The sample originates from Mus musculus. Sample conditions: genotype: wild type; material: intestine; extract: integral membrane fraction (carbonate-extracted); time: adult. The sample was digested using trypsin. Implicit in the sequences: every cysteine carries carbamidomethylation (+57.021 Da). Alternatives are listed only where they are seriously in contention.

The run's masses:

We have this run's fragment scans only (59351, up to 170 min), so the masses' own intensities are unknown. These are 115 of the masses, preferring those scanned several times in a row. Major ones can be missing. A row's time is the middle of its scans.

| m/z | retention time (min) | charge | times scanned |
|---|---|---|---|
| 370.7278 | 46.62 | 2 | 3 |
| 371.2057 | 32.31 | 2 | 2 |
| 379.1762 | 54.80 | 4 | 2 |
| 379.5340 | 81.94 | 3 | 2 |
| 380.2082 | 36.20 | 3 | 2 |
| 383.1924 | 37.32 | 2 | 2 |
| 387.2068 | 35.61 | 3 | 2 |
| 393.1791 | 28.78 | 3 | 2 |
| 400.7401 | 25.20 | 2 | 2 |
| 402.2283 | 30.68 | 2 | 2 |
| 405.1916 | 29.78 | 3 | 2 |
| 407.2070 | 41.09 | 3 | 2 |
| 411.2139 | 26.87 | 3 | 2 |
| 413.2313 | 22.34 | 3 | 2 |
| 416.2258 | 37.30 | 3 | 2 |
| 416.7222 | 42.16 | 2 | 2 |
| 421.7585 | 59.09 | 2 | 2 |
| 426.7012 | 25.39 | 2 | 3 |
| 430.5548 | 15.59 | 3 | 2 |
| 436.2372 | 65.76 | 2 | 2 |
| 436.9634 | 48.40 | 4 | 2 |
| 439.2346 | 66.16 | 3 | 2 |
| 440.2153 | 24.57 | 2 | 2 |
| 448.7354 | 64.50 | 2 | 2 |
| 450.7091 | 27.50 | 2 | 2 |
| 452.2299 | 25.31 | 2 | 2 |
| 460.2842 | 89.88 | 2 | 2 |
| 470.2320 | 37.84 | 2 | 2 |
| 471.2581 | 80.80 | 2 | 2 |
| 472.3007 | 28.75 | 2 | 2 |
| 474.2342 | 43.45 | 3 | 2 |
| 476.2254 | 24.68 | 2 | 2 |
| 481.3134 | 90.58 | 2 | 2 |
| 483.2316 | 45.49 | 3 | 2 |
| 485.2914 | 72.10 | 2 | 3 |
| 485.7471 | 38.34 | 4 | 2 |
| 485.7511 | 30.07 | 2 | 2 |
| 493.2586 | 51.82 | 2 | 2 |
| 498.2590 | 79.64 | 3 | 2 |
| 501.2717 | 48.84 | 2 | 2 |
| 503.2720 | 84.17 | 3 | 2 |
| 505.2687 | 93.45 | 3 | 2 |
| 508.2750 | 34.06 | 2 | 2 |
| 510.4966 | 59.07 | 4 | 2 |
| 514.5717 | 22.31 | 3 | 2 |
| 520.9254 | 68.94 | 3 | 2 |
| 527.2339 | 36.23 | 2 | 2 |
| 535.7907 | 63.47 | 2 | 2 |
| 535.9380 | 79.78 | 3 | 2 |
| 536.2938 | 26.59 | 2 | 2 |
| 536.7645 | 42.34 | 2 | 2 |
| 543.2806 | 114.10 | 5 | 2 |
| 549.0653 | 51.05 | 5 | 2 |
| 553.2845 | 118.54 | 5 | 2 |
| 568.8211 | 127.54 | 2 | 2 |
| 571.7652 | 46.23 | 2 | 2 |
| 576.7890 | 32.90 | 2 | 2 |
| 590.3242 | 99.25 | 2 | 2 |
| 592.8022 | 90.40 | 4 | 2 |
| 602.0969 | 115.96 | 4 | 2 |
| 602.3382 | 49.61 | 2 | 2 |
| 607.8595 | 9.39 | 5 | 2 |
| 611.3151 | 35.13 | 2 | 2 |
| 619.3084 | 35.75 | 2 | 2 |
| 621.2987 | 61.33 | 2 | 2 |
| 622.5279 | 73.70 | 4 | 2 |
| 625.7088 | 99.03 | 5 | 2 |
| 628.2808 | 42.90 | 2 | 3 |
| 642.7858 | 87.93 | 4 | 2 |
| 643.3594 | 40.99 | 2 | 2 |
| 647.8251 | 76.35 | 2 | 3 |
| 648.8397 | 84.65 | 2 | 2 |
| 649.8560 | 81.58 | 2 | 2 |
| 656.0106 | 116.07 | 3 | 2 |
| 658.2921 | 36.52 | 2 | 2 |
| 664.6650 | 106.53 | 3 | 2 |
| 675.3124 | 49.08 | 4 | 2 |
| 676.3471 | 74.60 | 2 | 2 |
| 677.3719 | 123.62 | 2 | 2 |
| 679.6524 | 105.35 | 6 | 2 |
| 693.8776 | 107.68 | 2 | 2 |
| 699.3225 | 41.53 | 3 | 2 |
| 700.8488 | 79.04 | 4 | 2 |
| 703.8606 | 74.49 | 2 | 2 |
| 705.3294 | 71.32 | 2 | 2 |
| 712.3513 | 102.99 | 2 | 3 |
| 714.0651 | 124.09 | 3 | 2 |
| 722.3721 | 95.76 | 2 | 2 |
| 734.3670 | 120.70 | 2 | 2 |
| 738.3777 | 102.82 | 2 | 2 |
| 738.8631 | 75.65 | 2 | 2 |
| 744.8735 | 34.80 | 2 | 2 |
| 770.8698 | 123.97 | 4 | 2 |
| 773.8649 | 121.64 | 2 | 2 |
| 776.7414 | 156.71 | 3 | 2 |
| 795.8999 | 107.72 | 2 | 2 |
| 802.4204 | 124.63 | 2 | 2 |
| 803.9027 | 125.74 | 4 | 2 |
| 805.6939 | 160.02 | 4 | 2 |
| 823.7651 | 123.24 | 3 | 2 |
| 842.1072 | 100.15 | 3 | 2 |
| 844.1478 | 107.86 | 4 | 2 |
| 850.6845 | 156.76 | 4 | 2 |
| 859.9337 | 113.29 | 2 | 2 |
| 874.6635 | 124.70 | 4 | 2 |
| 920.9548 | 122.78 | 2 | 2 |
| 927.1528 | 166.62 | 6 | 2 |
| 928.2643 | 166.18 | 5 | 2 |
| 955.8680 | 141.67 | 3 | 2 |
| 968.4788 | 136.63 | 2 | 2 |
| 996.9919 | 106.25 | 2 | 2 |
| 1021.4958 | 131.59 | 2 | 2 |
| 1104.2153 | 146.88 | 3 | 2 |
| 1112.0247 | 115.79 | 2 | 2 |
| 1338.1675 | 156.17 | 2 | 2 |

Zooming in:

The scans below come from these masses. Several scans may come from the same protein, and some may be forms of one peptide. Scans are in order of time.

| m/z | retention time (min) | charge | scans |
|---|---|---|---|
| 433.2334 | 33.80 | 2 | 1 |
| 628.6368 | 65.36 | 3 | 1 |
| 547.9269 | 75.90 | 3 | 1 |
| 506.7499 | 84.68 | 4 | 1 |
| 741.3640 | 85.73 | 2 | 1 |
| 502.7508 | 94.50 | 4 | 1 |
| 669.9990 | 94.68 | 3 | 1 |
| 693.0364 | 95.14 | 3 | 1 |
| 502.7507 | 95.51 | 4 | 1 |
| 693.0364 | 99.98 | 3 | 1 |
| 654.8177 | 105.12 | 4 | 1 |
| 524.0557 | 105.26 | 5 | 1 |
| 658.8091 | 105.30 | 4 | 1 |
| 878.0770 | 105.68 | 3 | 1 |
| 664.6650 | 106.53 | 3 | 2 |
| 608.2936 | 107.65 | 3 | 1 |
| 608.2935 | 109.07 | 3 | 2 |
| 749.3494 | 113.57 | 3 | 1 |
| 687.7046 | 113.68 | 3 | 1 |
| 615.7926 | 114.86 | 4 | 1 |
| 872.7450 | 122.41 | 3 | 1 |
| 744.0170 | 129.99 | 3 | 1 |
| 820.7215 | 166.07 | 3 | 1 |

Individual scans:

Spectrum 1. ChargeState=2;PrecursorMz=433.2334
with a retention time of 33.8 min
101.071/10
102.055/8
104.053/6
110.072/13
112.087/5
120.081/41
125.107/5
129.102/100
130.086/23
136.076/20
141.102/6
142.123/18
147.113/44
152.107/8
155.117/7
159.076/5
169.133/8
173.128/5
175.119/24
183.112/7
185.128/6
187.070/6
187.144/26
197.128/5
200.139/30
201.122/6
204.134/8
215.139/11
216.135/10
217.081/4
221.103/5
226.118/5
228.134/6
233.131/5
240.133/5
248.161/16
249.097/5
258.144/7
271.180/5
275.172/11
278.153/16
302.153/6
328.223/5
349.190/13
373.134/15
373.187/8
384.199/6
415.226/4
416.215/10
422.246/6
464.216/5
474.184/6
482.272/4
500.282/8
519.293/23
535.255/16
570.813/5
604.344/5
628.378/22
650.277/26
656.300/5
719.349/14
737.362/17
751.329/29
Best match: KSMPFQK
Reliability: 99%
Next best: none in contention
Protein: Galectin-4 (Lgals4, Q8K419) (or a close relative)
Fragment annotation: [(147.113, "y1 +K"), (275.172, "y2 +Q"), (422.246, "y3 +F"), (519.293, "y4 +P"), (737.362, "y6 +SM"), (216.135, "b2 +KS"), (719.349, "b6"), (129.102, "y1-18"), (130.086, "y1-17"), (258.144, "y2-17"), (373.187, "int. PFQ"), (101.071, "imm. Q"), (104.053, "imm. M"), (120.081, "imm. F")]

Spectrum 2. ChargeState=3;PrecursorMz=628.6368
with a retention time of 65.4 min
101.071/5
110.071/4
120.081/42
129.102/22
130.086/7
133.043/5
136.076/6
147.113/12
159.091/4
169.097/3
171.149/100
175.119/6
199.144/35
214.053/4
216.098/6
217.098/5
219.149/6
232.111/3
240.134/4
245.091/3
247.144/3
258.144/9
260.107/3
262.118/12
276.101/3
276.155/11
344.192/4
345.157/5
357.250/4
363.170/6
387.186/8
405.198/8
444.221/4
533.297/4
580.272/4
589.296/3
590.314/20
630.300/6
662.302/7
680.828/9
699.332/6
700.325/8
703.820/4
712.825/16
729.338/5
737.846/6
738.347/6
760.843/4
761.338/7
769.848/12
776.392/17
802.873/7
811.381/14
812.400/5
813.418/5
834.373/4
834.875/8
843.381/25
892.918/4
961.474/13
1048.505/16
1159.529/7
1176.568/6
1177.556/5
Best match: VVFNTM[+15.9949]QSGQWGKEEK
Reliability: 99%
Next best: none in contention
Protein: Galectin-4 (Lgals4, Q8K419)
Fragment annotation: [(147.113, "y1 +K"), (276.155, "y2 +E"), (405.198, "y3 +E"), (533.297, "y4 +K"), (590.314, "y5 +G"), (776.392, "y6 +W"), (961.474, "y8 +GQ"), (1048.505, "y9 +S"), (1176.568, "y10 +Q"), (662.302, "y11^2 +M[+15.9949]"), (712.825, "y12^2 +T"), (769.848, "y13^2 +N"), (843.381, "y14^2 +F"), (892.918, "y15^2 +V"), (199.144, "b2 +VV"), (129.102, "y1-18"), (130.086, "y1-17"), (258.144, "y2-18"), (387.186, "y3-18"), (1159.529, "y10-17"), (580.272, "y10-17^2"), (630.300, "y11-64^2"), (680.828, "y12-64^2"), (703.820, "y12-18^2"), (737.846, "y13-64^2"), (760.843, "y13-18^2"), (761.338, "y13-17^2"), (811.381, "y14-64^2"), (834.373, "y14-18^2"), (834.875, "y14-17^2"), (171.149, "a2"), (216.098, "int. NT"), (219.149, "int. VF-28"), (247.144, "int. VF"), (262.118, "int. FN"), (276.101, "int. M[+15.9949]Q"), (101.071, "imm. Q"), (120.081, "imm. F"), (159.091, "imm. W"), (738.347, "y13-64^2 iso1")]

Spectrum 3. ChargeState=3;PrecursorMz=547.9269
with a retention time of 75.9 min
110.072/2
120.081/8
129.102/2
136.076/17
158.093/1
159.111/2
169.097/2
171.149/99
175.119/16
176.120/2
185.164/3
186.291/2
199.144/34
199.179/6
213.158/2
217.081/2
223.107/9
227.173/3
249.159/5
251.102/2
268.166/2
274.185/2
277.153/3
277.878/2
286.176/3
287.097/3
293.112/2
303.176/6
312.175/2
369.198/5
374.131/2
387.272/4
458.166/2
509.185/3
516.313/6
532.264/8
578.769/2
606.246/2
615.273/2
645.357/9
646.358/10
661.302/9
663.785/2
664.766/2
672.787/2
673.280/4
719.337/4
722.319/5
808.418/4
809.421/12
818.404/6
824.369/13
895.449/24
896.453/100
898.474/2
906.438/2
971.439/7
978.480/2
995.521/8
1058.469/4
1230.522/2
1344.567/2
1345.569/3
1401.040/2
Best match: VVVN[+0.9840]GNSFYEYGHR
Reliability: 90%
Next best: VVVNGN[+0.9840]SFYEYGHR, 5%
Protein: Galectin-4 (Lgals4, Q8K419)
Fragment annotation under the best match: [(175.119, "y1 +R"), (312.175, "y2 +H"), (369.198, "y3 +G"), (532.264, "y4 +Y"), (661.302, "y5 +E"), (824.369, "y6 +Y"), (971.439, "y7 +F"), (1058.469, "y8 +S"), (615.273, "y10^2 +GN"), (1344.567, "y11 +N[+0.9840]"), (672.787, "y11^2"), (722.319, "y12^2 +V"), (199.144, "b2 +VV"), (818.404, "b8"), (158.093, "y1-17"), (663.785, "y11-18^2"), (171.149, "a2"), (287.097, "int. N[+0.9840]GN"), (293.112, "int. YE"), (374.131, "int. N[+0.9840]GNS"), (110.072, "imm. H"), (120.081, "imm. F"), (136.076, "imm. Y"), (176.120, "y1 iso1"), (1345.569, "y11 iso1")]

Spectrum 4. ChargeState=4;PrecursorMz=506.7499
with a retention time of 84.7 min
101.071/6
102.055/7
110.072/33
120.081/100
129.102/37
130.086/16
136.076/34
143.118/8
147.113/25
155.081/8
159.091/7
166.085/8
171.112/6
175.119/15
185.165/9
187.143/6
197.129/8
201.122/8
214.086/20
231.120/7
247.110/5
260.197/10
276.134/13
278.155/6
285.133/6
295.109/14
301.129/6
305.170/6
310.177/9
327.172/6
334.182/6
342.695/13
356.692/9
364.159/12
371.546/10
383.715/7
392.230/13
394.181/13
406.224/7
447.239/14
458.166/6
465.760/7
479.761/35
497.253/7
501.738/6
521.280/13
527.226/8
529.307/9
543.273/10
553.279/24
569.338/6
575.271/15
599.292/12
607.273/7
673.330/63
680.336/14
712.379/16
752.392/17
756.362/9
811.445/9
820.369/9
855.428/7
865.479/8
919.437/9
Best match: GKHFELVFM[+15.9949]VM[+15.9949]PEHYK
Reliability: 99%
Next best: none in contention
Protein: Galectin-4 (Lgals4, Q8K419) (or a close relative)
Fragment annotation: [(147.113, "y1 +K"), (310.177, "y2 +Y"), (447.239, "y3 +H"), (673.330, "y5 +PE"), (820.369, "y6 +M[+15.9949]"), (919.437, "y7 +V"), (607.273, "y9^2 +FM[+15.9949]"), (599.292, "b5"), (712.379, "b6 +L"), (356.692, "b6^2"), (811.445, "b7 +V"), (406.224, "b7^2"), (479.761, "b8^2 +F"), (553.279, "b9^2 +M[+15.9949]"), (129.102, "y1-18"), (130.086, "y1-17"), (575.271, "y9-64^2"), (305.170, "b3-18"), (247.110, "int. M[+15.9949]V"), (285.133, "int. HF"), (295.109, "int. FM[+15.9949]"), (301.129, "int. HY"), (364.159, "int. PEH"), (394.181, "int. VFM[+15.9949]"), (527.226, "int. PEHY"), (102.055, "imm. E"), (110.072, "imm. H"), (120.081, "imm. F"), (136.076, "imm. Y")]

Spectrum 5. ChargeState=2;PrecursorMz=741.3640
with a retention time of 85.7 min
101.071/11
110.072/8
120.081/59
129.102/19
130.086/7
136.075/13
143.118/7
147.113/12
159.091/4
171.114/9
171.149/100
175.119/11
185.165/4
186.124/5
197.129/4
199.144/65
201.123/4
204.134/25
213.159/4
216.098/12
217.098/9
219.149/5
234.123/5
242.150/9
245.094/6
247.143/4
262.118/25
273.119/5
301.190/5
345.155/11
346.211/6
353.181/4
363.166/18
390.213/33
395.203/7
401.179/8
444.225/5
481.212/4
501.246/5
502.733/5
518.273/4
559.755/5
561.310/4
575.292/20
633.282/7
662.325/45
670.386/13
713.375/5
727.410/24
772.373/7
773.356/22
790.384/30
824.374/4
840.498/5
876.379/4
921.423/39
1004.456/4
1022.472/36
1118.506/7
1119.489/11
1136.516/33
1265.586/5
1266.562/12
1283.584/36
Best match: VVFNTMQSGQWGK
Reliability: 99%
Next best: none in contention
Protein: Galectin-4 (Lgals4, Q8K419)
Fragment annotation: [(147.113, "y1 +K"), (204.134, "y2 +G"), (390.213, "y3 +W"), (518.273, "y4 +Q"), (575.292, "y5 +G"), (662.325, "y6 +S"), (790.384, "y7 +Q"), (921.423, "y8 +M"), (1022.472, "y9 +T"), (1136.516, "y10 +N"), (1283.584, "y11 +F"), (199.144, "b2 +VV"), (346.211, "b3 +F"), (129.102, "y1-18"), (130.086, "y1-17"), (186.124, "y2-18"), (501.246, "y4-17"), (772.373, "y7-18"), (773.356, "y7-17"), (1004.456, "y9-18"), (502.733, "y9-18^2"), (1118.506, "y10-18"), (1119.489, "y10-17"), (559.755, "y10-18^2"), (1266.562, "y11-17"), (171.149, "a2"), (216.098, "int. NT"), (219.149, "int. VF-28"), (234.123, "int. FN-28"), (247.143, "int. VF"), (262.118, "int. FN"), (273.119, "int. QSG"), (345.155, "int. FNT-18"), (363.166, "int. FNT"), (401.179, "int. QSGQ"), (101.071, "imm. Q"), (120.081, "imm. F"), (159.091, "imm. W")]

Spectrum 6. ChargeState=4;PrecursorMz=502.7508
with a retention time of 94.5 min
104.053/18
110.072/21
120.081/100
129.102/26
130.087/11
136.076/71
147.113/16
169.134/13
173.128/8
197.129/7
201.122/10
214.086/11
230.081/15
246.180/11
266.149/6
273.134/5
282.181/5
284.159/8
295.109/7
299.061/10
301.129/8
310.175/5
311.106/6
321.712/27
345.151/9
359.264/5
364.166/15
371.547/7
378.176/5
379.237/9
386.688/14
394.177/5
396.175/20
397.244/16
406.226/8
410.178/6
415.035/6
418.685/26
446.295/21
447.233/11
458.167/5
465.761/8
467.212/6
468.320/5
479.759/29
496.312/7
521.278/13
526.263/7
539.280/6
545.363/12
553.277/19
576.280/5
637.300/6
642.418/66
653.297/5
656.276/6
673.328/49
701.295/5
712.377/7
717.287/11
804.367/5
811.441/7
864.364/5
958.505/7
Relative to scan 4, the neutral mass is about 16.00 Da lighter. The peaks in common include that scan's b7, b7^2, b8^2, b9^2, y1, y2, y3 and y5. Moved by the same mass: that scan's y6 to 804.367.
Best match: GKHFELVFM[+15.9949]VMPEHYK
Reliability: 98%
Next best: none in contention
Protein: Galectin-4 (Lgals4, Q8K419) (or a close relative)
Fragment annotation: [(147.113, "y1 +K"), (310.175, "y2 +Y"), (447.233, "y3 +H"), (576.280, "y4 +E"), (673.328, "y5 +P"), (804.367, "y6 +M"), (712.377, "b6"), (811.441, "b7 +V"), (406.226, "b7^2"), (958.505, "b8 +F"), (479.759, "b8^2"), (553.277, "b9^2 +M[+15.9949]"), (129.102, "y1-18"), (130.087, "y1-17"), (394.177, "y6-17^2"), (273.134, "int. HY-28"), (295.109, "int. FM[+15.9949]"), (301.129, "int. HY"), (104.053, "imm. M"), (110.072, "imm. H"), (120.081, "imm. F"), (136.076, "imm. Y")]

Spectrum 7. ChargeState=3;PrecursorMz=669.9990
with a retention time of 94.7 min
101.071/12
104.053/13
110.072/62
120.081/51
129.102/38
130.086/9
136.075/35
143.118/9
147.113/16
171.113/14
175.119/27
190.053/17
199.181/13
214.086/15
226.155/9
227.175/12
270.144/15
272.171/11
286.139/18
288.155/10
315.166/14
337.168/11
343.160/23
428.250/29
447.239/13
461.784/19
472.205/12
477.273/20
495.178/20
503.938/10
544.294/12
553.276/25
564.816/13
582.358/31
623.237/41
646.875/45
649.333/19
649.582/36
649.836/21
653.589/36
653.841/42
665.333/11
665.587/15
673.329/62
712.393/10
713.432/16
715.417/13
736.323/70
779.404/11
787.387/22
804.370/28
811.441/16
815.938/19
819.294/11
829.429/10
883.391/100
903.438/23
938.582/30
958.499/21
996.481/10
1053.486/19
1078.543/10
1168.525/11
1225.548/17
Same neutral mass as scan 6, at another charge and at about the same time. Recurring here: that scan's b7, b9^2, y1, y3, y5 and y6.
Best match: GKHFELVFM[+15.9949]VMPEHYK
Reliability: 90%
Next best: none in contention
Protein: Galectin-4 (Lgals4, Q8K419) (or a close relative)
Fragment annotation: [(147.113, "y1 +K"), (447.239, "y3 +HY"), (673.329, "y5 +PE"), (337.168, "y5^2"), (804.370, "y6 +M"), (903.438, "y7 +V"), (811.441, "b7"), (553.276, "b9^2 +FM[+15.9949]"), (129.102, "y1-18"), (130.086, "y1-17"), (104.053, "imm. M"), (110.072, "imm. H"), (120.081, "imm. F"), (136.075, "imm. Y")]
Probably co-isolated: LGDGLFLQCCR (2+), giving b2 171.113, y1 175.119, b3 286.139, b4 343.160, y3 495.178, y4 623.237, y5 736.323, y6 883.391, y9 1168.525, y10 1225.548

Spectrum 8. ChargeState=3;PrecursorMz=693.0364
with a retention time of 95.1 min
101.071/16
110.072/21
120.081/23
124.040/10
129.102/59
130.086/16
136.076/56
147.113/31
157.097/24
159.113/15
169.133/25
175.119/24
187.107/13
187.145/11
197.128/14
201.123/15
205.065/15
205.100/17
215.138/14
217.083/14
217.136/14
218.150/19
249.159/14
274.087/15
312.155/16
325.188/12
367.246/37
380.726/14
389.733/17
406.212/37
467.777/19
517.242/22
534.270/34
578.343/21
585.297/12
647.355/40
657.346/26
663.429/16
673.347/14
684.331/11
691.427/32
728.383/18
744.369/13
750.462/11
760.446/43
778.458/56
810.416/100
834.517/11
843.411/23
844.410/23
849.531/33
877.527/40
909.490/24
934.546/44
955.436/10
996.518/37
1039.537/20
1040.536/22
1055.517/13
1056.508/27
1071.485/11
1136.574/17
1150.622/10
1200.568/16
Best match: RPIPGGLSVGM[+15.9949]SVYIQGMAK
Reliability: 99%
Next best: none in contention
Protein: Galectin-4 (Lgals4, Q8K419)
Fragment annotation: [(147.113, "y1 +K"), (218.150, "y2 +A"), (406.212, "y4 +GM"), (534.270, "y5 +Q"), (647.355, "y6 +I"), (810.416, "y7 +Y"), (909.490, "y8 +V"), (996.518, "y9 +S"), (1200.568, "y11 +GM[+15.9949]"), (367.246, "b3 +RPI"), (578.343, "b6 +PGG"), (691.427, "b7 +L"), (778.458, "b8 +S"), (389.733, "b8^2"), (877.527, "b9 +V"), (934.546, "b10 +G"), (467.777, "b10^2"), (129.102, "y1-18"), (130.086, "y1-17"), (201.123, "y2-17"), (517.242, "y5-17"), (1136.574, "y11-64"), (175.119, "b3-18^2"), (760.446, "b8-18"), (380.726, "b8-18^2"), (663.429, "a7"), (750.462, "a8"), (849.531, "a9"), (157.097, "int. VG"), (159.113, "int. SV-28"), (187.107, "int. SV"), (205.065, "int. GM[+15.9949]"), (325.188, "int. IPGG"), (101.071, "imm. Q"), (136.076, "imm. Y")]

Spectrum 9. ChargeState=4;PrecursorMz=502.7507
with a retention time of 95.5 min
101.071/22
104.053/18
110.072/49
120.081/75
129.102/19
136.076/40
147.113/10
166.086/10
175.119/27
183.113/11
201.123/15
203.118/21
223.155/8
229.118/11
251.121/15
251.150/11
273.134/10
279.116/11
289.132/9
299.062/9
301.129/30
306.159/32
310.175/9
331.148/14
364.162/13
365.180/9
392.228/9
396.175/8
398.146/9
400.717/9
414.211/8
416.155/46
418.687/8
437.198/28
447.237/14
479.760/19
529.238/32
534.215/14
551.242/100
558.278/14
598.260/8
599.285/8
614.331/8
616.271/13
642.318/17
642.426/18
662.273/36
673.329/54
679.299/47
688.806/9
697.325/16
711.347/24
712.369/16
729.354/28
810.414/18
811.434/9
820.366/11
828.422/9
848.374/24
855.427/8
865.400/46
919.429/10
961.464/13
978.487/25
Same precursor as scan 6. A modification may sit on another residue here, which would move the fragments between the two sites. Recurring here: that scan's b6, b7, b8^2, y1, y2, y3 and y5.
Best match: GKHFELVFMVM[+15.9949]PEHYK
Reliability: 98%
Next best: none in contention
Protein: Galectin-4 (Lgals4, Q8K419) (or a close relative)
Fragment annotation: [(147.113, "y1 +K"), (310.175, "y2 +Y"), (447.237, "y3 +H"), (673.329, "y5 +PE"), (820.366, "y6 +M[+15.9949]"), (919.429, "y7 +V"), (599.285, "b5"), (712.369, "b6 +L"), (811.434, "b7 +V"), (479.760, "b8^2 +F"), (129.102, "y1-18"), (306.159, "b3-17"), (364.162, "int. PEH"), (104.053, "imm. M"), (110.072, "imm. H"), (120.081, "imm. F"), (136.076, "imm. Y")]
Probably co-isolated: LDYHISVQNMMR (3+), giving y1 175.119, b2 229.118, y3 437.198, b4 529.238, y4 551.242, b5 642.318, y5 679.299, b6 729.354, b7 828.422, y7 865.400, y8 978.487

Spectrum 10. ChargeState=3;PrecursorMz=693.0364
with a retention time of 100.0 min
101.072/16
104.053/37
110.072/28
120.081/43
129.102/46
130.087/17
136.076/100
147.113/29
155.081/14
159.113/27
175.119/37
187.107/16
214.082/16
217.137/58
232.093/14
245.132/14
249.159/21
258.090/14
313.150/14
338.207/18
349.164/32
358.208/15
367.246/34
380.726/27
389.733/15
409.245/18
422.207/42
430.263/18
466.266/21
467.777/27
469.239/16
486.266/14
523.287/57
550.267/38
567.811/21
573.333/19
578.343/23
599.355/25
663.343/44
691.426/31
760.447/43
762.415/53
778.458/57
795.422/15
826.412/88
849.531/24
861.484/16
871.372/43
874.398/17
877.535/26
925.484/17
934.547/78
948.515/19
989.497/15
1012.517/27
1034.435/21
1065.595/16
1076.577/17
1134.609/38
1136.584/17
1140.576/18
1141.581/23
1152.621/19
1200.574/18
Same precursor as scan 8, but 5 min later. A modification may sit on another residue here, which would move the fragments between the two sites. Shared peaks include scan 8's b7, b8, b8^2, b9, b10, b10^2, y1 and y11.
Best match: RPIPGGLSVGMSVYIQGM[+15.9949]AK
Reliability: 99%
Next best: none in contention
Protein: Galectin-4 (Lgals4, Q8K419)
Fragment annotation: [(147.113, "y1 +K"), (422.207, "y4 +GM[+15.9949]A"), (550.267, "y5 +Q"), (663.343, "y6 +I"), (826.412, "y7 +Y"), (925.484, "y8 +V"), (1012.517, "y9 +S"), (1200.574, "y11 +GM"), (367.246, "b3 +RPI"), (578.343, "b6 +PGG"), (691.426, "b7 +L"), (778.458, "b8 +S"), (389.733, "b8^2"), (877.535, "b9 +V"), (934.547, "b10 +G"), (467.777, "b10^2"), (1065.595, "b11 +M"), (1152.621, "b12 +S"), (129.102, "y1-18"), (130.087, "y1-17"), (358.208, "y4-64"), (486.266, "y5-64"), (599.355, "y6-64"), (762.415, "y7-64"), (861.484, "y8-64"), (948.515, "y9-64"), (1136.584, "y11-64"), (175.119, "b3-18^2"), (760.447, "b8-18"), (380.726, "b8-18^2"), (430.263, "b9-18^2"), (1134.609, "b12-18"), (567.811, "b12-18^2"), (849.531, "a9"), (155.081, "int. PG"), (159.113, "int. SV-28"), (187.107, "int. SV"), (101.072, "imm. Q"), (104.053, "imm. M"), (136.076, "imm. Y")]

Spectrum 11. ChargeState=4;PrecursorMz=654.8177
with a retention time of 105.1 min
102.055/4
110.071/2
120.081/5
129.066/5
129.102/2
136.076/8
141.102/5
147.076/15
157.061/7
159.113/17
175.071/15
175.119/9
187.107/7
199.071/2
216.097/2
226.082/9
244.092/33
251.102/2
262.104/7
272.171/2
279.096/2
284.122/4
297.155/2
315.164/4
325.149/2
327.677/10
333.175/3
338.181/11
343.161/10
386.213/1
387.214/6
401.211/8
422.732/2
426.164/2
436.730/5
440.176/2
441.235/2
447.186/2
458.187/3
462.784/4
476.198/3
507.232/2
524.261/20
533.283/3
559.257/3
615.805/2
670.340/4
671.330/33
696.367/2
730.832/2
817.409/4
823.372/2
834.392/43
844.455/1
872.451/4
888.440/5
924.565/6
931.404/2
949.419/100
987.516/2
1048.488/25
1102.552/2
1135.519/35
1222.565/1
Best match: RFHVNFAVGQDDGADVAFHFNPR
Reliability: 90%
Next best: none in contention
Protein: Galectin-4 (Lgals4, Q8K419) (or a close relative)
Fragment annotation: [(175.119, "y1 +R"), (272.171, "y2 +P"), (386.213, "y3 +N"), (533.283, "y4 +F"), (670.340, "y5 +H"), (817.409, "y6 +F"), (888.440, "y7 +A"), (987.516, "y8 +V"), (1102.552, "y9 +D"), (615.805, "y11^2 +GA"), (730.832, "y13^2 +DD"), (823.372, "y15^2 +GQ"), (441.235, "b3 +RFH"), (327.677, "b5^2 +VN"), (401.211, "b6^2 +F"), (872.451, "b7 +A"), (436.730, "b7^2"), (844.455, "a7"), (110.071, "imm. H"), (120.081, "imm. F")]
Probably co-isolated: SSSVDYFWYR (2+), giving b2 175.071, b3 262.104, y2 338.181, b5 476.198, y3 524.261, y4 671.330, y5 834.392, y6 949.419, y7 1048.488, y8 1135.519

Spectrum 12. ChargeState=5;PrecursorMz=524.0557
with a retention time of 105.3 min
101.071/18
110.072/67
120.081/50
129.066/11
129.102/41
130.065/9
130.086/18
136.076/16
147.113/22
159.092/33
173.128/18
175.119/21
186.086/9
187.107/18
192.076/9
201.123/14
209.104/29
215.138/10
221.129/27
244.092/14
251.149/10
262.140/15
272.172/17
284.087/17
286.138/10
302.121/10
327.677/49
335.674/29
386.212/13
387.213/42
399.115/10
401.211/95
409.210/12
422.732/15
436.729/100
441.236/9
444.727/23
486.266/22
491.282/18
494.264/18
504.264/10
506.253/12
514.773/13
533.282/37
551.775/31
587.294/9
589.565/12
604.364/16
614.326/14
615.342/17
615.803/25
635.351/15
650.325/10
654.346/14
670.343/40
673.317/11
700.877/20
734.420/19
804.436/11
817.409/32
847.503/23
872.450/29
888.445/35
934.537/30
Same neutral mass as scan 11, in a different charge state and at about the same time. Recurring here: scan 11's y1, y2, y3, y4, y5, y6, y7 and y11^2.
Best match: RFHVNFAVGQDDGADVAFHFNPR
Reliability: 99%
Next best: none in contention
Protein: Galectin-4 (Lgals4, Q8K419) (or a close relative)
Fragment annotation: [(175.119, "y1 +R"), (272.172, "y2 +P"), (386.212, "y3 +N"), (533.282, "y4 +F"), (670.343, "y5 +H"), (335.674, "y5^2"), (817.409, "y6 +F"), (409.210, "y6^2"), (888.445, "y7 +A"), (444.727, "y7^2"), (494.264, "y8^2 +V"), (551.775, "y9^2 +D"), (587.294, "y10^2 +A"), (615.803, "y11^2 +G"), (673.317, "y12^2 +D"), (441.236, "b3 +RFH"), (654.346, "b5 +VN"), (327.677, "b5^2"), (401.211, "b6^2 +F"), (872.450, "b7 +A"), (436.729, "b7^2"), (486.266, "b8^2 +V"), (514.773, "b9^2 +G"), (262.140, "b4-17^2"), (129.066, "int. GA"), (186.086, "int. GQ"), (244.092, "int. QD"), (286.138, "int. ADV"), (101.071, "imm. Q"), (110.072, "imm. H"), (120.081, "imm. F")]

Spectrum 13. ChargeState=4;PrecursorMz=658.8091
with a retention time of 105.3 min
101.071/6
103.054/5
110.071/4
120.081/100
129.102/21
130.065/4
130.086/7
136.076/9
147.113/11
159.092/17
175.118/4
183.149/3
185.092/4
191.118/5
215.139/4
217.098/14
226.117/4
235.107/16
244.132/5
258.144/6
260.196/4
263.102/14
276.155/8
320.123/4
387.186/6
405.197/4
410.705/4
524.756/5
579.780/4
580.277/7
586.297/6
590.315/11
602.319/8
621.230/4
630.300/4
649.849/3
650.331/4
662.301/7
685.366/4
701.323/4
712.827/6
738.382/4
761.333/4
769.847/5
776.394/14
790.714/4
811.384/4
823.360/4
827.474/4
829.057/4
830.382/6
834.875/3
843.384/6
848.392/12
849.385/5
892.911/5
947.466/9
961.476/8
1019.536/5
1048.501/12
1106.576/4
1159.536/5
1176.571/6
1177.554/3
Relative to scan 2, the neutral mass is about 748.32 Da heavier. Shared peaks include scan 2's y8, y9, y10, y11^2, y12^2, y13^2, y14^2 and y15^2. Shifted by that mass: scan 2's b2 to 947.466 (b8 here).
Best match: FDGWDKVVFNTM[+15.9949]QSGQWGKEEK
Reliability: 99%
Next best: none in contention
Protein: Galectin-4 (Lgals4, Q8K419)
Fragment annotation: [(147.113, "y1 +K"), (276.155, "y2 +E"), (405.197, "y3 +E"), (590.315, "y5 +GK"), (776.394, "y6 +W"), (961.476, "y8 +GQ"), (1048.501, "y9 +S"), (524.756, "y9^2"), (1176.571, "y10 +Q"), (662.301, "y11^2 +M[+15.9949]"), (712.827, "y12^2 +T"), (769.847, "y13^2 +N"), (843.384, "y14^2 +F"), (892.911, "y15^2 +V"), (790.714, "y20^3"), (829.057, "y21^3 +D"), (263.102, "b2 +FD"), (320.123, "b3 +G"), (621.230, "b5 +WD"), (848.392, "b7 +KV"), (947.466, "b8 +V"), (129.102, "y1-18"), (130.086, "y1-17"), (258.144, "y2-18"), (387.186, "y3-18"), (1159.536, "y10-17"), (579.780, "y10-18^2"), (580.277, "y10-17^2"), (630.300, "y11-64^2"), (761.333, "y13-17^2"), (811.384, "y14-64^2"), (834.875, "y14-17^2"), (830.382, "b7-18"), (235.107, "a2"), (101.071, "imm. Q"), (120.081, "imm. F"), (159.092, "imm. W")]

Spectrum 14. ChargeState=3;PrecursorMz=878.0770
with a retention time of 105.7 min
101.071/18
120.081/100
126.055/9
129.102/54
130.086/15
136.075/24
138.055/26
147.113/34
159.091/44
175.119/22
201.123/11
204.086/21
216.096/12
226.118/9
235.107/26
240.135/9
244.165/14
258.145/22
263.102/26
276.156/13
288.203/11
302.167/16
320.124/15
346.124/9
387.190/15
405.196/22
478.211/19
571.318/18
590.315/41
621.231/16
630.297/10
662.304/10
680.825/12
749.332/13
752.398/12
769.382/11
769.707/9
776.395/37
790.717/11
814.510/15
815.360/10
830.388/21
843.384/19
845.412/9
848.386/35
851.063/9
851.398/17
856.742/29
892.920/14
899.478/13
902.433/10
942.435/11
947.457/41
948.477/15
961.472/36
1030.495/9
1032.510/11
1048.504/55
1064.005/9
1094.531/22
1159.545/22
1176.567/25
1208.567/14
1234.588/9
Same neutral mass as scan 13, in a different charge state and at about the same time. Shared peaks include scan 13's y5, y6, y8, y9, y10, y11^2, y14^2 and y15^2.
Best match: FDGWDKVVFNTM[+15.9949]QSGQWGKEEK
Reliability: 99%
Next best: none in contention
Protein: Galectin-4 (Lgals4, Q8K419)
Fragment annotation: [(147.113, "y1 +K"), (276.156, "y2 +E"), (405.196, "y3 +E"), (590.315, "y5 +GK"), (776.395, "y6 +W"), (961.472, "y8 +GQ"), (1048.504, "y9 +S"), (1176.567, "y10 +Q"), (662.304, "y11^2 +M[+15.9949]"), (843.384, "y14^2 +FNT"), (892.920, "y15^2 +V"), (1064.005, "y18^2 +DKV"), (263.102, "b2 +FD"), (320.124, "b3 +G"), (621.231, "b5 +WD"), (749.332, "b6 +K"), (848.386, "b7 +V"), (947.457, "b8 +V"), (1094.531, "b9 +F"), (1208.567, "b10 +N"), (129.102, "y1-18"), (130.086, "y1-17"), (258.145, "y2-18"), (387.190, "y3-18"), (1030.495, "y9-18"), (1159.545, "y10-17"), (830.388, "b7-18"), (235.107, "a2"), (856.742, "precursor-64^3"), (216.096, "int. NT"), (101.071, "imm. Q"), (120.081, "imm. F"), (159.091, "imm. W")]

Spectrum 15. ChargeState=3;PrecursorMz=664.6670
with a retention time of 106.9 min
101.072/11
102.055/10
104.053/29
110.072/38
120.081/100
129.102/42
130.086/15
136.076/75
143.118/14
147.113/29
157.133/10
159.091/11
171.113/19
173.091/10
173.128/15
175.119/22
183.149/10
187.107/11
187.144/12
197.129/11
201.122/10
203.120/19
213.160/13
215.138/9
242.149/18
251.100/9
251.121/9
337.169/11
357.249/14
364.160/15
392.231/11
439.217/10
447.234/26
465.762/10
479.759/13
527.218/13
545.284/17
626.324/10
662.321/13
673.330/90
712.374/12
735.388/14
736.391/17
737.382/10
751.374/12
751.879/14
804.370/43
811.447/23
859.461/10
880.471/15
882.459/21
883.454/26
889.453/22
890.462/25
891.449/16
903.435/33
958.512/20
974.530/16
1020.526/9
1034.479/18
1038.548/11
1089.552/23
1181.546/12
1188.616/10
Against scan 9, this peptide measures about 15.99 Da lighter. Shared peaks include scan 9's b6, b7, b8^2, y1, y3 and y5. Shifted by that mass: scan 9's y6 to 804.370, y7 to 903.435.
Best match: GKHFELVFMVMPEHYK
Reliability: 99%
Next best: none in contention
Protein: Galectin-4 (Lgals4, Q8K419) (or a close relative)
Fragment annotation: [(147.113, "y1 +K"), (447.234, "y3 +HY"), (673.330, "y5 +PE"), (337.169, "y5^2"), (804.370, "y6 +M"), (903.435, "y7 +V"), (1034.479, "y8 +M"), (1181.546, "y9 +F"), (712.374, "b6"), (811.447, "b7 +V"), (958.512, "b8 +F"), (479.759, "b8^2"), (1089.552, "b9 +M"), (545.284, "b9^2"), (1188.616, "b10 +V"), (129.102, "y1-18"), (130.086, "y1-17"), (213.160, "int. LV"), (364.160, "int. PEH"), (102.055, "imm. E"), (104.053, "imm. M"), (110.072, "imm. H"), (120.081, "imm. F"), (136.076, "imm. Y")]

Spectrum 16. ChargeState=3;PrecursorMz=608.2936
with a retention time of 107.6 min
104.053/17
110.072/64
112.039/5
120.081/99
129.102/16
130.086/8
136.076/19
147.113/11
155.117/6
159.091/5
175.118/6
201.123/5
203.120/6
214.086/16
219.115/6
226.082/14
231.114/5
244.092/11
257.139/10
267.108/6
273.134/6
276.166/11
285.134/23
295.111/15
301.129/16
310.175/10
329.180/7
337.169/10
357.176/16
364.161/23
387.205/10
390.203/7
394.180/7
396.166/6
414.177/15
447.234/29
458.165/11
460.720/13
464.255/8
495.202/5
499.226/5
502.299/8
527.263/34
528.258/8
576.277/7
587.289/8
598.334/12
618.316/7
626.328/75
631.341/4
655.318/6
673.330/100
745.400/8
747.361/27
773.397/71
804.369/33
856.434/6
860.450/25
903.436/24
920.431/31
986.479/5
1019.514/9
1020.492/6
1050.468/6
Compared with scan 9, the neutral mass is about 185.11 Da lighter. Recurring here: that scan's y1, y2, y3 and y5. Moved by the same mass, divided by the ion's charge: that scan's b5 to 414.177 (b3 here), b6 to 527.263 (b4 here), b7 to 626.328 (b5 here), b8^2 to 387.205 (b6^2 here).
Best match: HFELVFM[+15.9949]VMPEHYK
Reliability: 99%
Next best: none in contention
Protein: Galectin-4 (Lgals4, Q8K419) (or a close relative)
Fragment annotation: [(147.113, "y1 +K"), (310.175, "y2 +Y"), (447.234, "y3 +H"), (576.277, "y4 +E"), (673.330, "y5 +P"), (337.169, "y5^2"), (804.369, "y6 +M"), (903.436, "y7 +V"), (1050.468, "y8 +M[+15.9949]"), (285.134, "b2 +HF"), (414.177, "b3 +E"), (527.263, "b4 +L"), (626.328, "b5 +V"), (773.397, "b6 +F"), (387.205, "b6^2"), (920.431, "b7 +M[+15.9949]"), (460.720, "b7^2"), (129.102, "y1-18"), (130.086, "y1-17"), (655.318, "y5-18"), (394.180, "y6-17^2"), (986.479, "y8-64"), (396.166, "b3-18"), (856.434, "b7-64"), (257.139, "a2"), (598.334, "a5"), (745.400, "a6"), (203.120, "int. VM-28"), (231.114, "int. VM"), (267.108, "int. EH"), (273.134, "int. HY-28"), (295.111, "int. FM[+15.9949]"), (301.129, "int. HY"), (364.161, "int. PEH"), (390.203, "int. FEL"), (495.202, "int. MPEH"), (104.053, "imm. M"), (110.072, "imm. H"), (120.081, "imm. F"), (136.076, "imm. Y")]

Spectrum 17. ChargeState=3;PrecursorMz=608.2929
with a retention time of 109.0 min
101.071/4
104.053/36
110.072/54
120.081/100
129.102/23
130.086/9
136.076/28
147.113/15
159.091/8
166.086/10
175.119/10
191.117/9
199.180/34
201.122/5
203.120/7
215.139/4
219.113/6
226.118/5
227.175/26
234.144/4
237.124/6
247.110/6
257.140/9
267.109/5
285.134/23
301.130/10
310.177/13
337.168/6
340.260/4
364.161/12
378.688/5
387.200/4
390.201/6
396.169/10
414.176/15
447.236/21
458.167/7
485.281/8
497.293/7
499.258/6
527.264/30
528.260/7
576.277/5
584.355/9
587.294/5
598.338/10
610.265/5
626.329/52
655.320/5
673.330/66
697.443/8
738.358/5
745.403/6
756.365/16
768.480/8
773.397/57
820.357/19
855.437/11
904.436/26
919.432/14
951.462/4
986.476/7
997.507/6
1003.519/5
The same precursor as scan 16. A modification may sit on another residue here, which would move the fragments between the two sites. The peaks in common include scan 16's b6, b6^2, y1, y2, y3, y4, y5 and y5^2.
Best match: HFELVFMVM[+15.9949]PEHYK
Reliability: 99%
Next best: none in contention
Protein: Galectin-4 (Lgals4, Q8K419) (or a close relative)
Fragment annotation: [(147.113, "y1 +K"), (310.177, "y2 +Y"), (447.236, "y3 +H"), (576.277, "y4 +E"), (673.330, "y5 +P"), (337.168, "y5^2"), (820.357, "y6 +M[+15.9949]"), (919.432, "y7 +V"), (285.134, "b2 +HF"), (414.176, "b3 +E"), (527.264, "b4 +L"), (626.329, "b5 +V"), (773.397, "b6 +F"), (387.200, "b6^2"), (904.436, "b7 +M"), (129.102, "y1-18"), (130.086, "y1-17"), (655.320, "y5-18"), (756.365, "y6-64"), (855.437, "y7-64"), (986.476, "y8-64"), (396.169, "b3-18"), (257.140, "a2"), (598.338, "a5"), (745.403, "a6"), (247.110, "int. VM[+15.9949]"), (267.109, "int. EH"), (301.130, "int. HY"), (364.161, "int. PEH"), (390.201, "int. FEL"), (104.053, "imm. M"), (110.072, "imm. H"), (120.081, "imm. F"), (136.076, "imm. Y")]

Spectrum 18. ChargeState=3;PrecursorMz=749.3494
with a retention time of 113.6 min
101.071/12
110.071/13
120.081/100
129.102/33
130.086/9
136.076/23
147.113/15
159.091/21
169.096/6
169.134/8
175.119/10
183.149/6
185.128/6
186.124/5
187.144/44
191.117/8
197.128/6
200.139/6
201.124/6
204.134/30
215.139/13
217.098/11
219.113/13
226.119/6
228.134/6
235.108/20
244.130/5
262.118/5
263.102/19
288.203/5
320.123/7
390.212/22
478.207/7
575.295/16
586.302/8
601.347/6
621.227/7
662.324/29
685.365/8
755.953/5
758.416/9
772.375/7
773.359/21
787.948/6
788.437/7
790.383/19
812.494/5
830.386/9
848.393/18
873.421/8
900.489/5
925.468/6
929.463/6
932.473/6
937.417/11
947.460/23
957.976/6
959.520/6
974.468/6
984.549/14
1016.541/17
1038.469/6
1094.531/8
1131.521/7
Relative to scan 13, the neutral mass is about 386.18 Da lighter. The peaks in common include scan 13's b2, b3, b5, b7, b8 and y1. Moved by the same mass: scan 13's y5 to 204.134 (y2 here), y6 to 390.212 (y3 here), y8 to 575.295 (y5 here), y9 to 662.324 (y6 here), y10 to 790.383 (y7 here).
Best match: FDGWDKVVFNTM[+15.9949]QSGQWGK
Reliability: 99%
Next best: none in contention
Protein: Galectin-4 (Lgals4, Q8K419)
Fragment annotation: [(147.113, "y1 +K"), (204.134, "y2 +G"), (390.212, "y3 +W"), (575.295, "y5 +GQ"), (662.324, "y6 +S"), (790.383, "y7 +Q"), (937.417, "y8 +M[+15.9949]"), (1038.469, "y9 +T"), (263.102, "b2 +FD"), (320.123, "b3 +G"), (621.227, "b5 +WD"), (848.393, "b7 +KV"), (947.460, "b8 +V"), (1094.531, "b9 +F"), (129.102, "y1-18"), (130.086, "y1-17"), (186.124, "y2-18"), (772.375, "y7-18"), (773.359, "y7-17"), (873.421, "y8-64"), (974.468, "y9-64"), (830.386, "b7-18"), (235.108, "a2"), (244.130, "int. DK"), (262.118, "int. FN"), (101.071, "imm. Q"), (120.081, "imm. F"), (159.091, "imm. W")]

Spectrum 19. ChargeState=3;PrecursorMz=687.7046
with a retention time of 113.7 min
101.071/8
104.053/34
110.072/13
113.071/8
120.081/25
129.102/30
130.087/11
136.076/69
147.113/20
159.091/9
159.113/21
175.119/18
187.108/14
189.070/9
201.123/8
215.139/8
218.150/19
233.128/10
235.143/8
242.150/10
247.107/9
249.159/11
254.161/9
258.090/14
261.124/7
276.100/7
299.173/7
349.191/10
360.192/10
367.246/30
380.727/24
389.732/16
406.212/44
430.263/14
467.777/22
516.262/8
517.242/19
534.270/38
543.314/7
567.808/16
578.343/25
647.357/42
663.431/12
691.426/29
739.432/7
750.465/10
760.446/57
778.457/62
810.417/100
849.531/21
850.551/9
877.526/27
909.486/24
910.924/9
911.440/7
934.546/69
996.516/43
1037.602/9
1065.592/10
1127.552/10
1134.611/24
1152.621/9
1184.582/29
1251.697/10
Compared with scan 8, the neutral mass is about 16.00 Da lighter. Recurring here: scan 8's y1, y2, y4, y5, y6, y7, y8 and y9. Moved by the same mass: that scan's y11 to 1184.582.
Best match: RPIPGGLSVGMSVYIQGMAK
Reliability: 99%
Next best: none in contention
Protein: Galectin-4 (Lgals4, Q8K419)
Fragment annotation: [(147.113, "y1 +K"), (218.150, "y2 +A"), (349.191, "y3 +M"), (406.212, "y4 +G"), (534.270, "y5 +Q"), (647.357, "y6 +I"), (810.417, "y7 +Y"), (909.486, "y8 +V"), (996.516, "y9 +S"), (1127.552, "y10 +M"), (1184.582, "y11 +G"), (254.161, "b2 +RP"), (367.246, "b3 +I"), (578.343, "b6 +PGG"), (691.426, "b7 +L"), (778.457, "b8 +S"), (389.732, "b8^2"), (877.526, "b9 +V"), (934.546, "b10 +G"), (467.777, "b10^2"), (1065.592, "b11 +M"), (1152.621, "b12 +S"), (1251.697, "b13 +V"), (129.102, "y1-18"), (130.087, "y1-17"), (201.123, "y2-17"), (517.242, "y5-17"), (175.119, "b3-18^2"), (760.446, "b8-18"), (380.727, "b8-18^2"), (430.263, "b9-18^2"), (1134.611, "b12-18"), (567.808, "b12-18^2"), (663.431, "a7"), (750.465, "a8"), (849.531, "a9"), (159.113, "int. SV-28"), (187.108, "int. SV"), (189.070, "int. GM"), (242.150, "int. IQ"), (258.090, "int. GMS-18"), (276.100, "int. GMS"), (299.173, "int. IQG"), (101.071, "imm. Q"), (104.053, "imm. M"), (136.076, "imm. Y")]

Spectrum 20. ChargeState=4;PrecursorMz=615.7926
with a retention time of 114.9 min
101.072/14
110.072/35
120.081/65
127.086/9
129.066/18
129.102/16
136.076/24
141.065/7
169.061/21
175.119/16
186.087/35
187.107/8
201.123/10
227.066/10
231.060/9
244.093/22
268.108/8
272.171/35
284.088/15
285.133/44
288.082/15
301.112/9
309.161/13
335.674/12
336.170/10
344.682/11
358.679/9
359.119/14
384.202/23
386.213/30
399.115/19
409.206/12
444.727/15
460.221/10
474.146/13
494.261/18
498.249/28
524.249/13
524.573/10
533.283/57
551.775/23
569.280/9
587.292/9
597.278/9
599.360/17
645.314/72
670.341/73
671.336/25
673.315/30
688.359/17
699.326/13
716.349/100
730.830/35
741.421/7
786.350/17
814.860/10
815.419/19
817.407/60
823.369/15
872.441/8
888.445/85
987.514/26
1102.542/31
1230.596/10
Compared with scan 11, the neutral mass is about 156.10 Da lighter. Recurring here: scan 11's y4, y5, y6, y7, y8, y9, y13^2 and y15^2. Moved by the same mass, divided by the ion's charge: that scan's b3 to 285.133 (b2 here), b7 to 716.349 (b6 here), b7^2 to 358.679 (b6^2 here).
Best match: FHVNFAVGQDDGADVAFHFNPR
Reliability: 99%
Next best: none in contention
Protein: Galectin-4 (Lgals4, Q8K419) (or a close relative)
Fragment annotation: [(175.119, "y1 +R"), (272.171, "y2 +P"), (386.213, "y3 +N"), (533.283, "y4 +F"), (670.341, "y5 +H"), (335.674, "y5^2"), (817.407, "y6 +F"), (409.206, "y6^2"), (888.445, "y7 +A"), (444.727, "y7^2"), (987.514, "y8 +V"), (494.261, "y8^2"), (1102.542, "y9 +D"), (551.775, "y9^2"), (587.292, "y10^2 +A"), (1230.596, "y11 +G"), (673.315, "y12^2 +D"), (730.830, "y13^2 +D"), (823.369, "y15^2 +GQ"), (285.133, "b2 +FH"), (384.202, "b3 +V"), (498.249, "b4 +N"), (645.314, "b5 +F"), (716.349, "b6 +A"), (358.679, "b6^2"), (815.419, "b7 +V"), (872.441, "b8 +G"), (786.350, "y14-17^2"), (814.860, "y15-17^2"), (699.326, "b6-17"), (688.359, "a6"), (129.066, "int. GA"), (186.087, "int. GQ"), (231.060, "int. DD"), (244.093, "int. QD"), (288.082, "int. DDG"), (301.112, "int. GQD"), (359.119, "int. QDD"), (101.072, "imm. Q"), (110.072, "imm. H"), (120.081, "imm. F")]

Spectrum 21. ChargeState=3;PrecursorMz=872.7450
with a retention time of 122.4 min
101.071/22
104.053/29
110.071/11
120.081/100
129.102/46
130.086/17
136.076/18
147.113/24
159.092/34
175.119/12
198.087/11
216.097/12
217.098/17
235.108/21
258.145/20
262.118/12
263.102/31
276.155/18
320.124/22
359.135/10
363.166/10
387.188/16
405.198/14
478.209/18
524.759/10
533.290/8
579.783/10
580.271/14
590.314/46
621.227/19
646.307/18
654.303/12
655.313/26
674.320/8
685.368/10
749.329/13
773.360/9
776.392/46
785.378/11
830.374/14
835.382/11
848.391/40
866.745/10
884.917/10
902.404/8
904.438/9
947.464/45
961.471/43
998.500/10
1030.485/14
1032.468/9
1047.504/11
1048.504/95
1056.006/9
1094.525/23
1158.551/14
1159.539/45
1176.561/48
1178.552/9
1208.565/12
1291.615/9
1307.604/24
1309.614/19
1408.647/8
Compared with scan 13, this peptide measures about 15.99 Da lighter. Shared peaks include that scan's y2, y3, y5, y6, y8, y9, y9^2 and y10. Shifted by that mass, divided by the ion's charge: that scan's y11^2 to 654.303, y14^2 to 835.382, y15^2 to 884.917, y20^3 to 785.378.
Best match: FDGWDKVVFNTMQSGQWGKEEK
Reliability: 99%
Next best: none in contention
Protein: Galectin-4 (Lgals4, Q8K419)
Fragment annotation: [(147.113, "y1 +K"), (276.155, "y2 +E"), (405.198, "y3 +E"), (533.290, "y4 +K"), (590.314, "y5 +G"), (776.392, "y6 +W"), (961.471, "y8 +GQ"), (1048.504, "y9 +S"), (524.759, "y9^2"), (1176.561, "y10 +Q"), (1307.604, "y11 +M"), (654.303, "y11^2"), (1408.647, "y12 +T"), (835.382, "y14^2 +FN"), (884.917, "y15^2 +V"), (998.500, "y17^2 +KV"), (1056.006, "y18^2 +D"), (785.378, "y20^3 +GW"), (263.102, "b2 +FD"), (320.124, "b3 +G"), (621.227, "b5 +WD"), (749.329, "b6 +K"), (848.391, "b7 +V"), (947.464, "b8 +V"), (1094.525, "b9 +F"), (1208.565, "b10 +N"), (1309.614, "b11 +T"), (655.313, "b11^2"), (129.102, "y1-18"), (130.086, "y1-17"), (258.145, "y2-18"), (387.188, "y3-18"), (1030.485, "y9-18"), (1158.551, "y10-18"), (1159.539, "y10-17"), (579.783, "y10-18^2"), (580.271, "y10-17^2"), (1047.504, "y18-17^2"), (830.374, "b7-18"), (1291.615, "b11-18"), (646.307, "b11-18^2"), (235.108, "a2"), (866.745, "precursor-18^3"), (198.087, "int. NT-18"), (216.097, "int. NT"), (262.118, "int. FN"), (359.135, "int. DGW"), (363.166, "int. FNT"), (101.071, "imm. Q"), (104.053, "imm. M"), (120.081, "imm. F"), (159.092, "imm. W")]

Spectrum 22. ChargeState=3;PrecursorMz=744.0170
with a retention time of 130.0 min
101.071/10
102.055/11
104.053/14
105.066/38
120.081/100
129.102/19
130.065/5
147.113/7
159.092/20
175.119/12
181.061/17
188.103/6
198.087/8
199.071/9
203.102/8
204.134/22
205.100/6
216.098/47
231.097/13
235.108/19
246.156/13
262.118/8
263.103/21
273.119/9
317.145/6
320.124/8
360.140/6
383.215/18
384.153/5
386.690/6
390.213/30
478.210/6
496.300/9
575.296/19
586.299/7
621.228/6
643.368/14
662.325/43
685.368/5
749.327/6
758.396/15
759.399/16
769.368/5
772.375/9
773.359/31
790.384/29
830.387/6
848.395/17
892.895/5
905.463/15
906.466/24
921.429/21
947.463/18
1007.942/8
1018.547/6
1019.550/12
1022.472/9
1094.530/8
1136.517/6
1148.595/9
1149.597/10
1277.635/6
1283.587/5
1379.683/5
Against scan 18, this peptide measures about 16.00 Da lighter. Recurring here: scan 18's b8, b9, y1, y2, y3, y5, y6 and y7. Shifted by that mass: that scan's y8 to 921.429, y9 to 1022.472.
Best match: FDGWDKVVFNTMQSGQWGK
Reliability: 99%
Next best: none in contention
Protein: Galectin-4 (Lgals4, Q8K419)
Fragment annotation: [(147.113, "y1 +K"), (204.134, "y2 +G"), (390.213, "y3 +W"), (575.296, "y5 +GQ"), (662.325, "y6 +S"), (790.384, "y7 +Q"), (921.429, "y8 +M"), (1022.472, "y9 +T"), (1136.517, "y10 +N"), (1283.587, "y11 +F"), (263.103, "b2 +FD"), (320.124, "b3 +G"), (621.228, "b5 +WD"), (749.327, "b6 +K"), (848.395, "b7 +V"), (947.463, "b8 +V"), (1094.530, "b9 +F"), (129.102, "y1-18"), (772.375, "y7-18"), (773.359, "y7-17"), (386.690, "y7-18^2"), (830.387, "b7-18"), (235.108, "a2"), (188.103, "int. NT-28"), (198.087, "int. NT-18"), (216.098, "int. NT"), (262.118, "int. FN"), (273.119, "int. QSG"), (101.071, "imm. Q"), (104.053, "imm. M"), (120.081, "imm. F"), (159.092, "imm. W")]

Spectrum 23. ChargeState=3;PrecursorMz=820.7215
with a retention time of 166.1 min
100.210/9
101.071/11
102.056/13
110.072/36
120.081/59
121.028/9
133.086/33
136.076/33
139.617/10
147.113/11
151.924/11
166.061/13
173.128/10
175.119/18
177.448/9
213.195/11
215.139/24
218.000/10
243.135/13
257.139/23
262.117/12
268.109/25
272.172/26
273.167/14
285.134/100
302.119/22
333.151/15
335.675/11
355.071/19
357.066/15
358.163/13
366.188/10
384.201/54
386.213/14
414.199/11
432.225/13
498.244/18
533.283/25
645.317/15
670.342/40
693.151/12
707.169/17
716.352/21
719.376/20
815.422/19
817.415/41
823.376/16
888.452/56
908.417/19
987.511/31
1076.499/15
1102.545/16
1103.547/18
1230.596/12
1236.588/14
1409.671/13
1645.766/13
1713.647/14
The same neutral mass as scan 20, in a different charge state, but 51 min later. Shared peaks include scan 20's y5, y5^2, y6, y7, y8, y9, y11 and y15^2.
Best match: FHVNFAVGQDDGADVAFHFNPR
Reliability: 99%
Next best: none in contention
Protein: Galectin-4 (Lgals4, Q8K419) (or a close relative)
Fragment annotation: [(175.119, "y1 +R"), (272.172, "y2 +P"), (386.213, "y3 +N"), (533.283, "y4 +F"), (670.342, "y5 +H"), (335.675, "y5^2"), (817.415, "y6 +F"), (888.452, "y7 +A"), (987.511, "y8 +V"), (1102.545, "y9 +D"), (1230.596, "y11 +GA"), (1645.766, "y15"), (823.376, "y15^2"), (908.417, "y17^2 +AV"), (285.134, "b2 +FH"), (384.201, "b3 +V"), (498.244, "b4 +N"), (645.317, "b5 +F"), (716.352, "b6 +A"), (815.422, "b7 +V"), (366.188, "b3-18"), (257.139, "a2"), (262.117, "int. NF"), (432.225, "int. VNFA"), (101.071, "imm. Q"), (110.072, "imm. H"), (120.081, "imm. F"), (1103.547, "y9 iso1")]

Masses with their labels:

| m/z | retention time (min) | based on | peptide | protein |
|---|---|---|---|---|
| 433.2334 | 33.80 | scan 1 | KSMPFQK | Lgals4 (or a close relative) |
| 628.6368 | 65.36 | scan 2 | VVFNTM[+15.9949]QSGQWGKEEK | Lgals4 |
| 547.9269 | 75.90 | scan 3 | VVVN[+0.9840]GNSFYEYGHR (site uncertain) | Lgals4 |
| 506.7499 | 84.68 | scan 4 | GKHFELVFM[+15.9949]VM[+15.9949]PEHYK | Lgals4 (or a close relative) |
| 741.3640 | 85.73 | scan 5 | VVFNTMQSGQWGK | Lgals4 |
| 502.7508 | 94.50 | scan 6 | GKHFELVFM[+15.9949]VMPEHYK | Lgals4 (or a close relative) |
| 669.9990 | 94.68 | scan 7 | GKHFELVFM[+15.9949]VMPEHYK | Lgals4 (or a close relative) |
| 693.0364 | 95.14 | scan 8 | RPIPGGLSVGM[+15.9949]SVYIQGMAK | Lgals4 |
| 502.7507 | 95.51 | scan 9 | GKHFELVFMVM[+15.9949]PEHYK | Lgals4 (or a close relative) |
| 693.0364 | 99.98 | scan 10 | RPIPGGLSVGMSVYIQGM[+15.9949]AK | Lgals4 |
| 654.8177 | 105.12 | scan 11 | RFHVNFAVGQDDGADVAFHFNPR | Lgals4 (or a close relative) |
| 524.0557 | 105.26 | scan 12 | RFHVNFAVGQDDGADVAFHFNPR | Lgals4 (or a close relative) |
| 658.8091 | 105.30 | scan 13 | FDGWDKVVFNTM[+15.9949]QSGQWGKEEK | Lgals4 |
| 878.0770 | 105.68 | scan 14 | FDGWDKVVFNTM[+15.9949]QSGQWGKEEK | Lgals4 |
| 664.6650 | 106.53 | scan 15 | GKHFELVFMVMPEHYK | Lgals4 (or a close relative) |
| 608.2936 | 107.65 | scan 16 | HFELVFM[+15.9949]VMPEHYK | Lgals4 (or a close relative) |
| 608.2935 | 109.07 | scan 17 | HFELVFMVM[+15.9949]PEHYK | Lgals4 (or a close relative) |
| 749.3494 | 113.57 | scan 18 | FDGWDKVVFNTM[+15.9949]QSGQWGK | Lgals4 |
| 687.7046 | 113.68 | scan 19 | RPIPGGLSVGMSVYIQGMAK | Lgals4 |
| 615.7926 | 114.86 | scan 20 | FHVNFAVGQDDGADVAFHFNPR | Lgals4 (or a close relative) |
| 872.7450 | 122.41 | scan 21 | FDGWDKVVFNTMQSGQWGKEEK | Lgals4 |
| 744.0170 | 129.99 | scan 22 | FDGWDKVVFNTMQSGQWGK | Lgals4 |
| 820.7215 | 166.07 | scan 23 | FHVNFAVGQDDGADVAFHFNPR | Lgals4 (or a close relative) |

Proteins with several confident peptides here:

- Scans 1, 2, 3, 4, 5, 6, 7, 8, 9, 10, 11, 12, 13, 14, 15, 16, 17, 18, 19, 20, 21, 22 and 23: 11 peptides of Galectin-4 (Lgals4, Q8K419). These scans cover residues 21-40, 45-89 and 91-127 of its 326 residues. 5 of the peptides could also come from a close relative.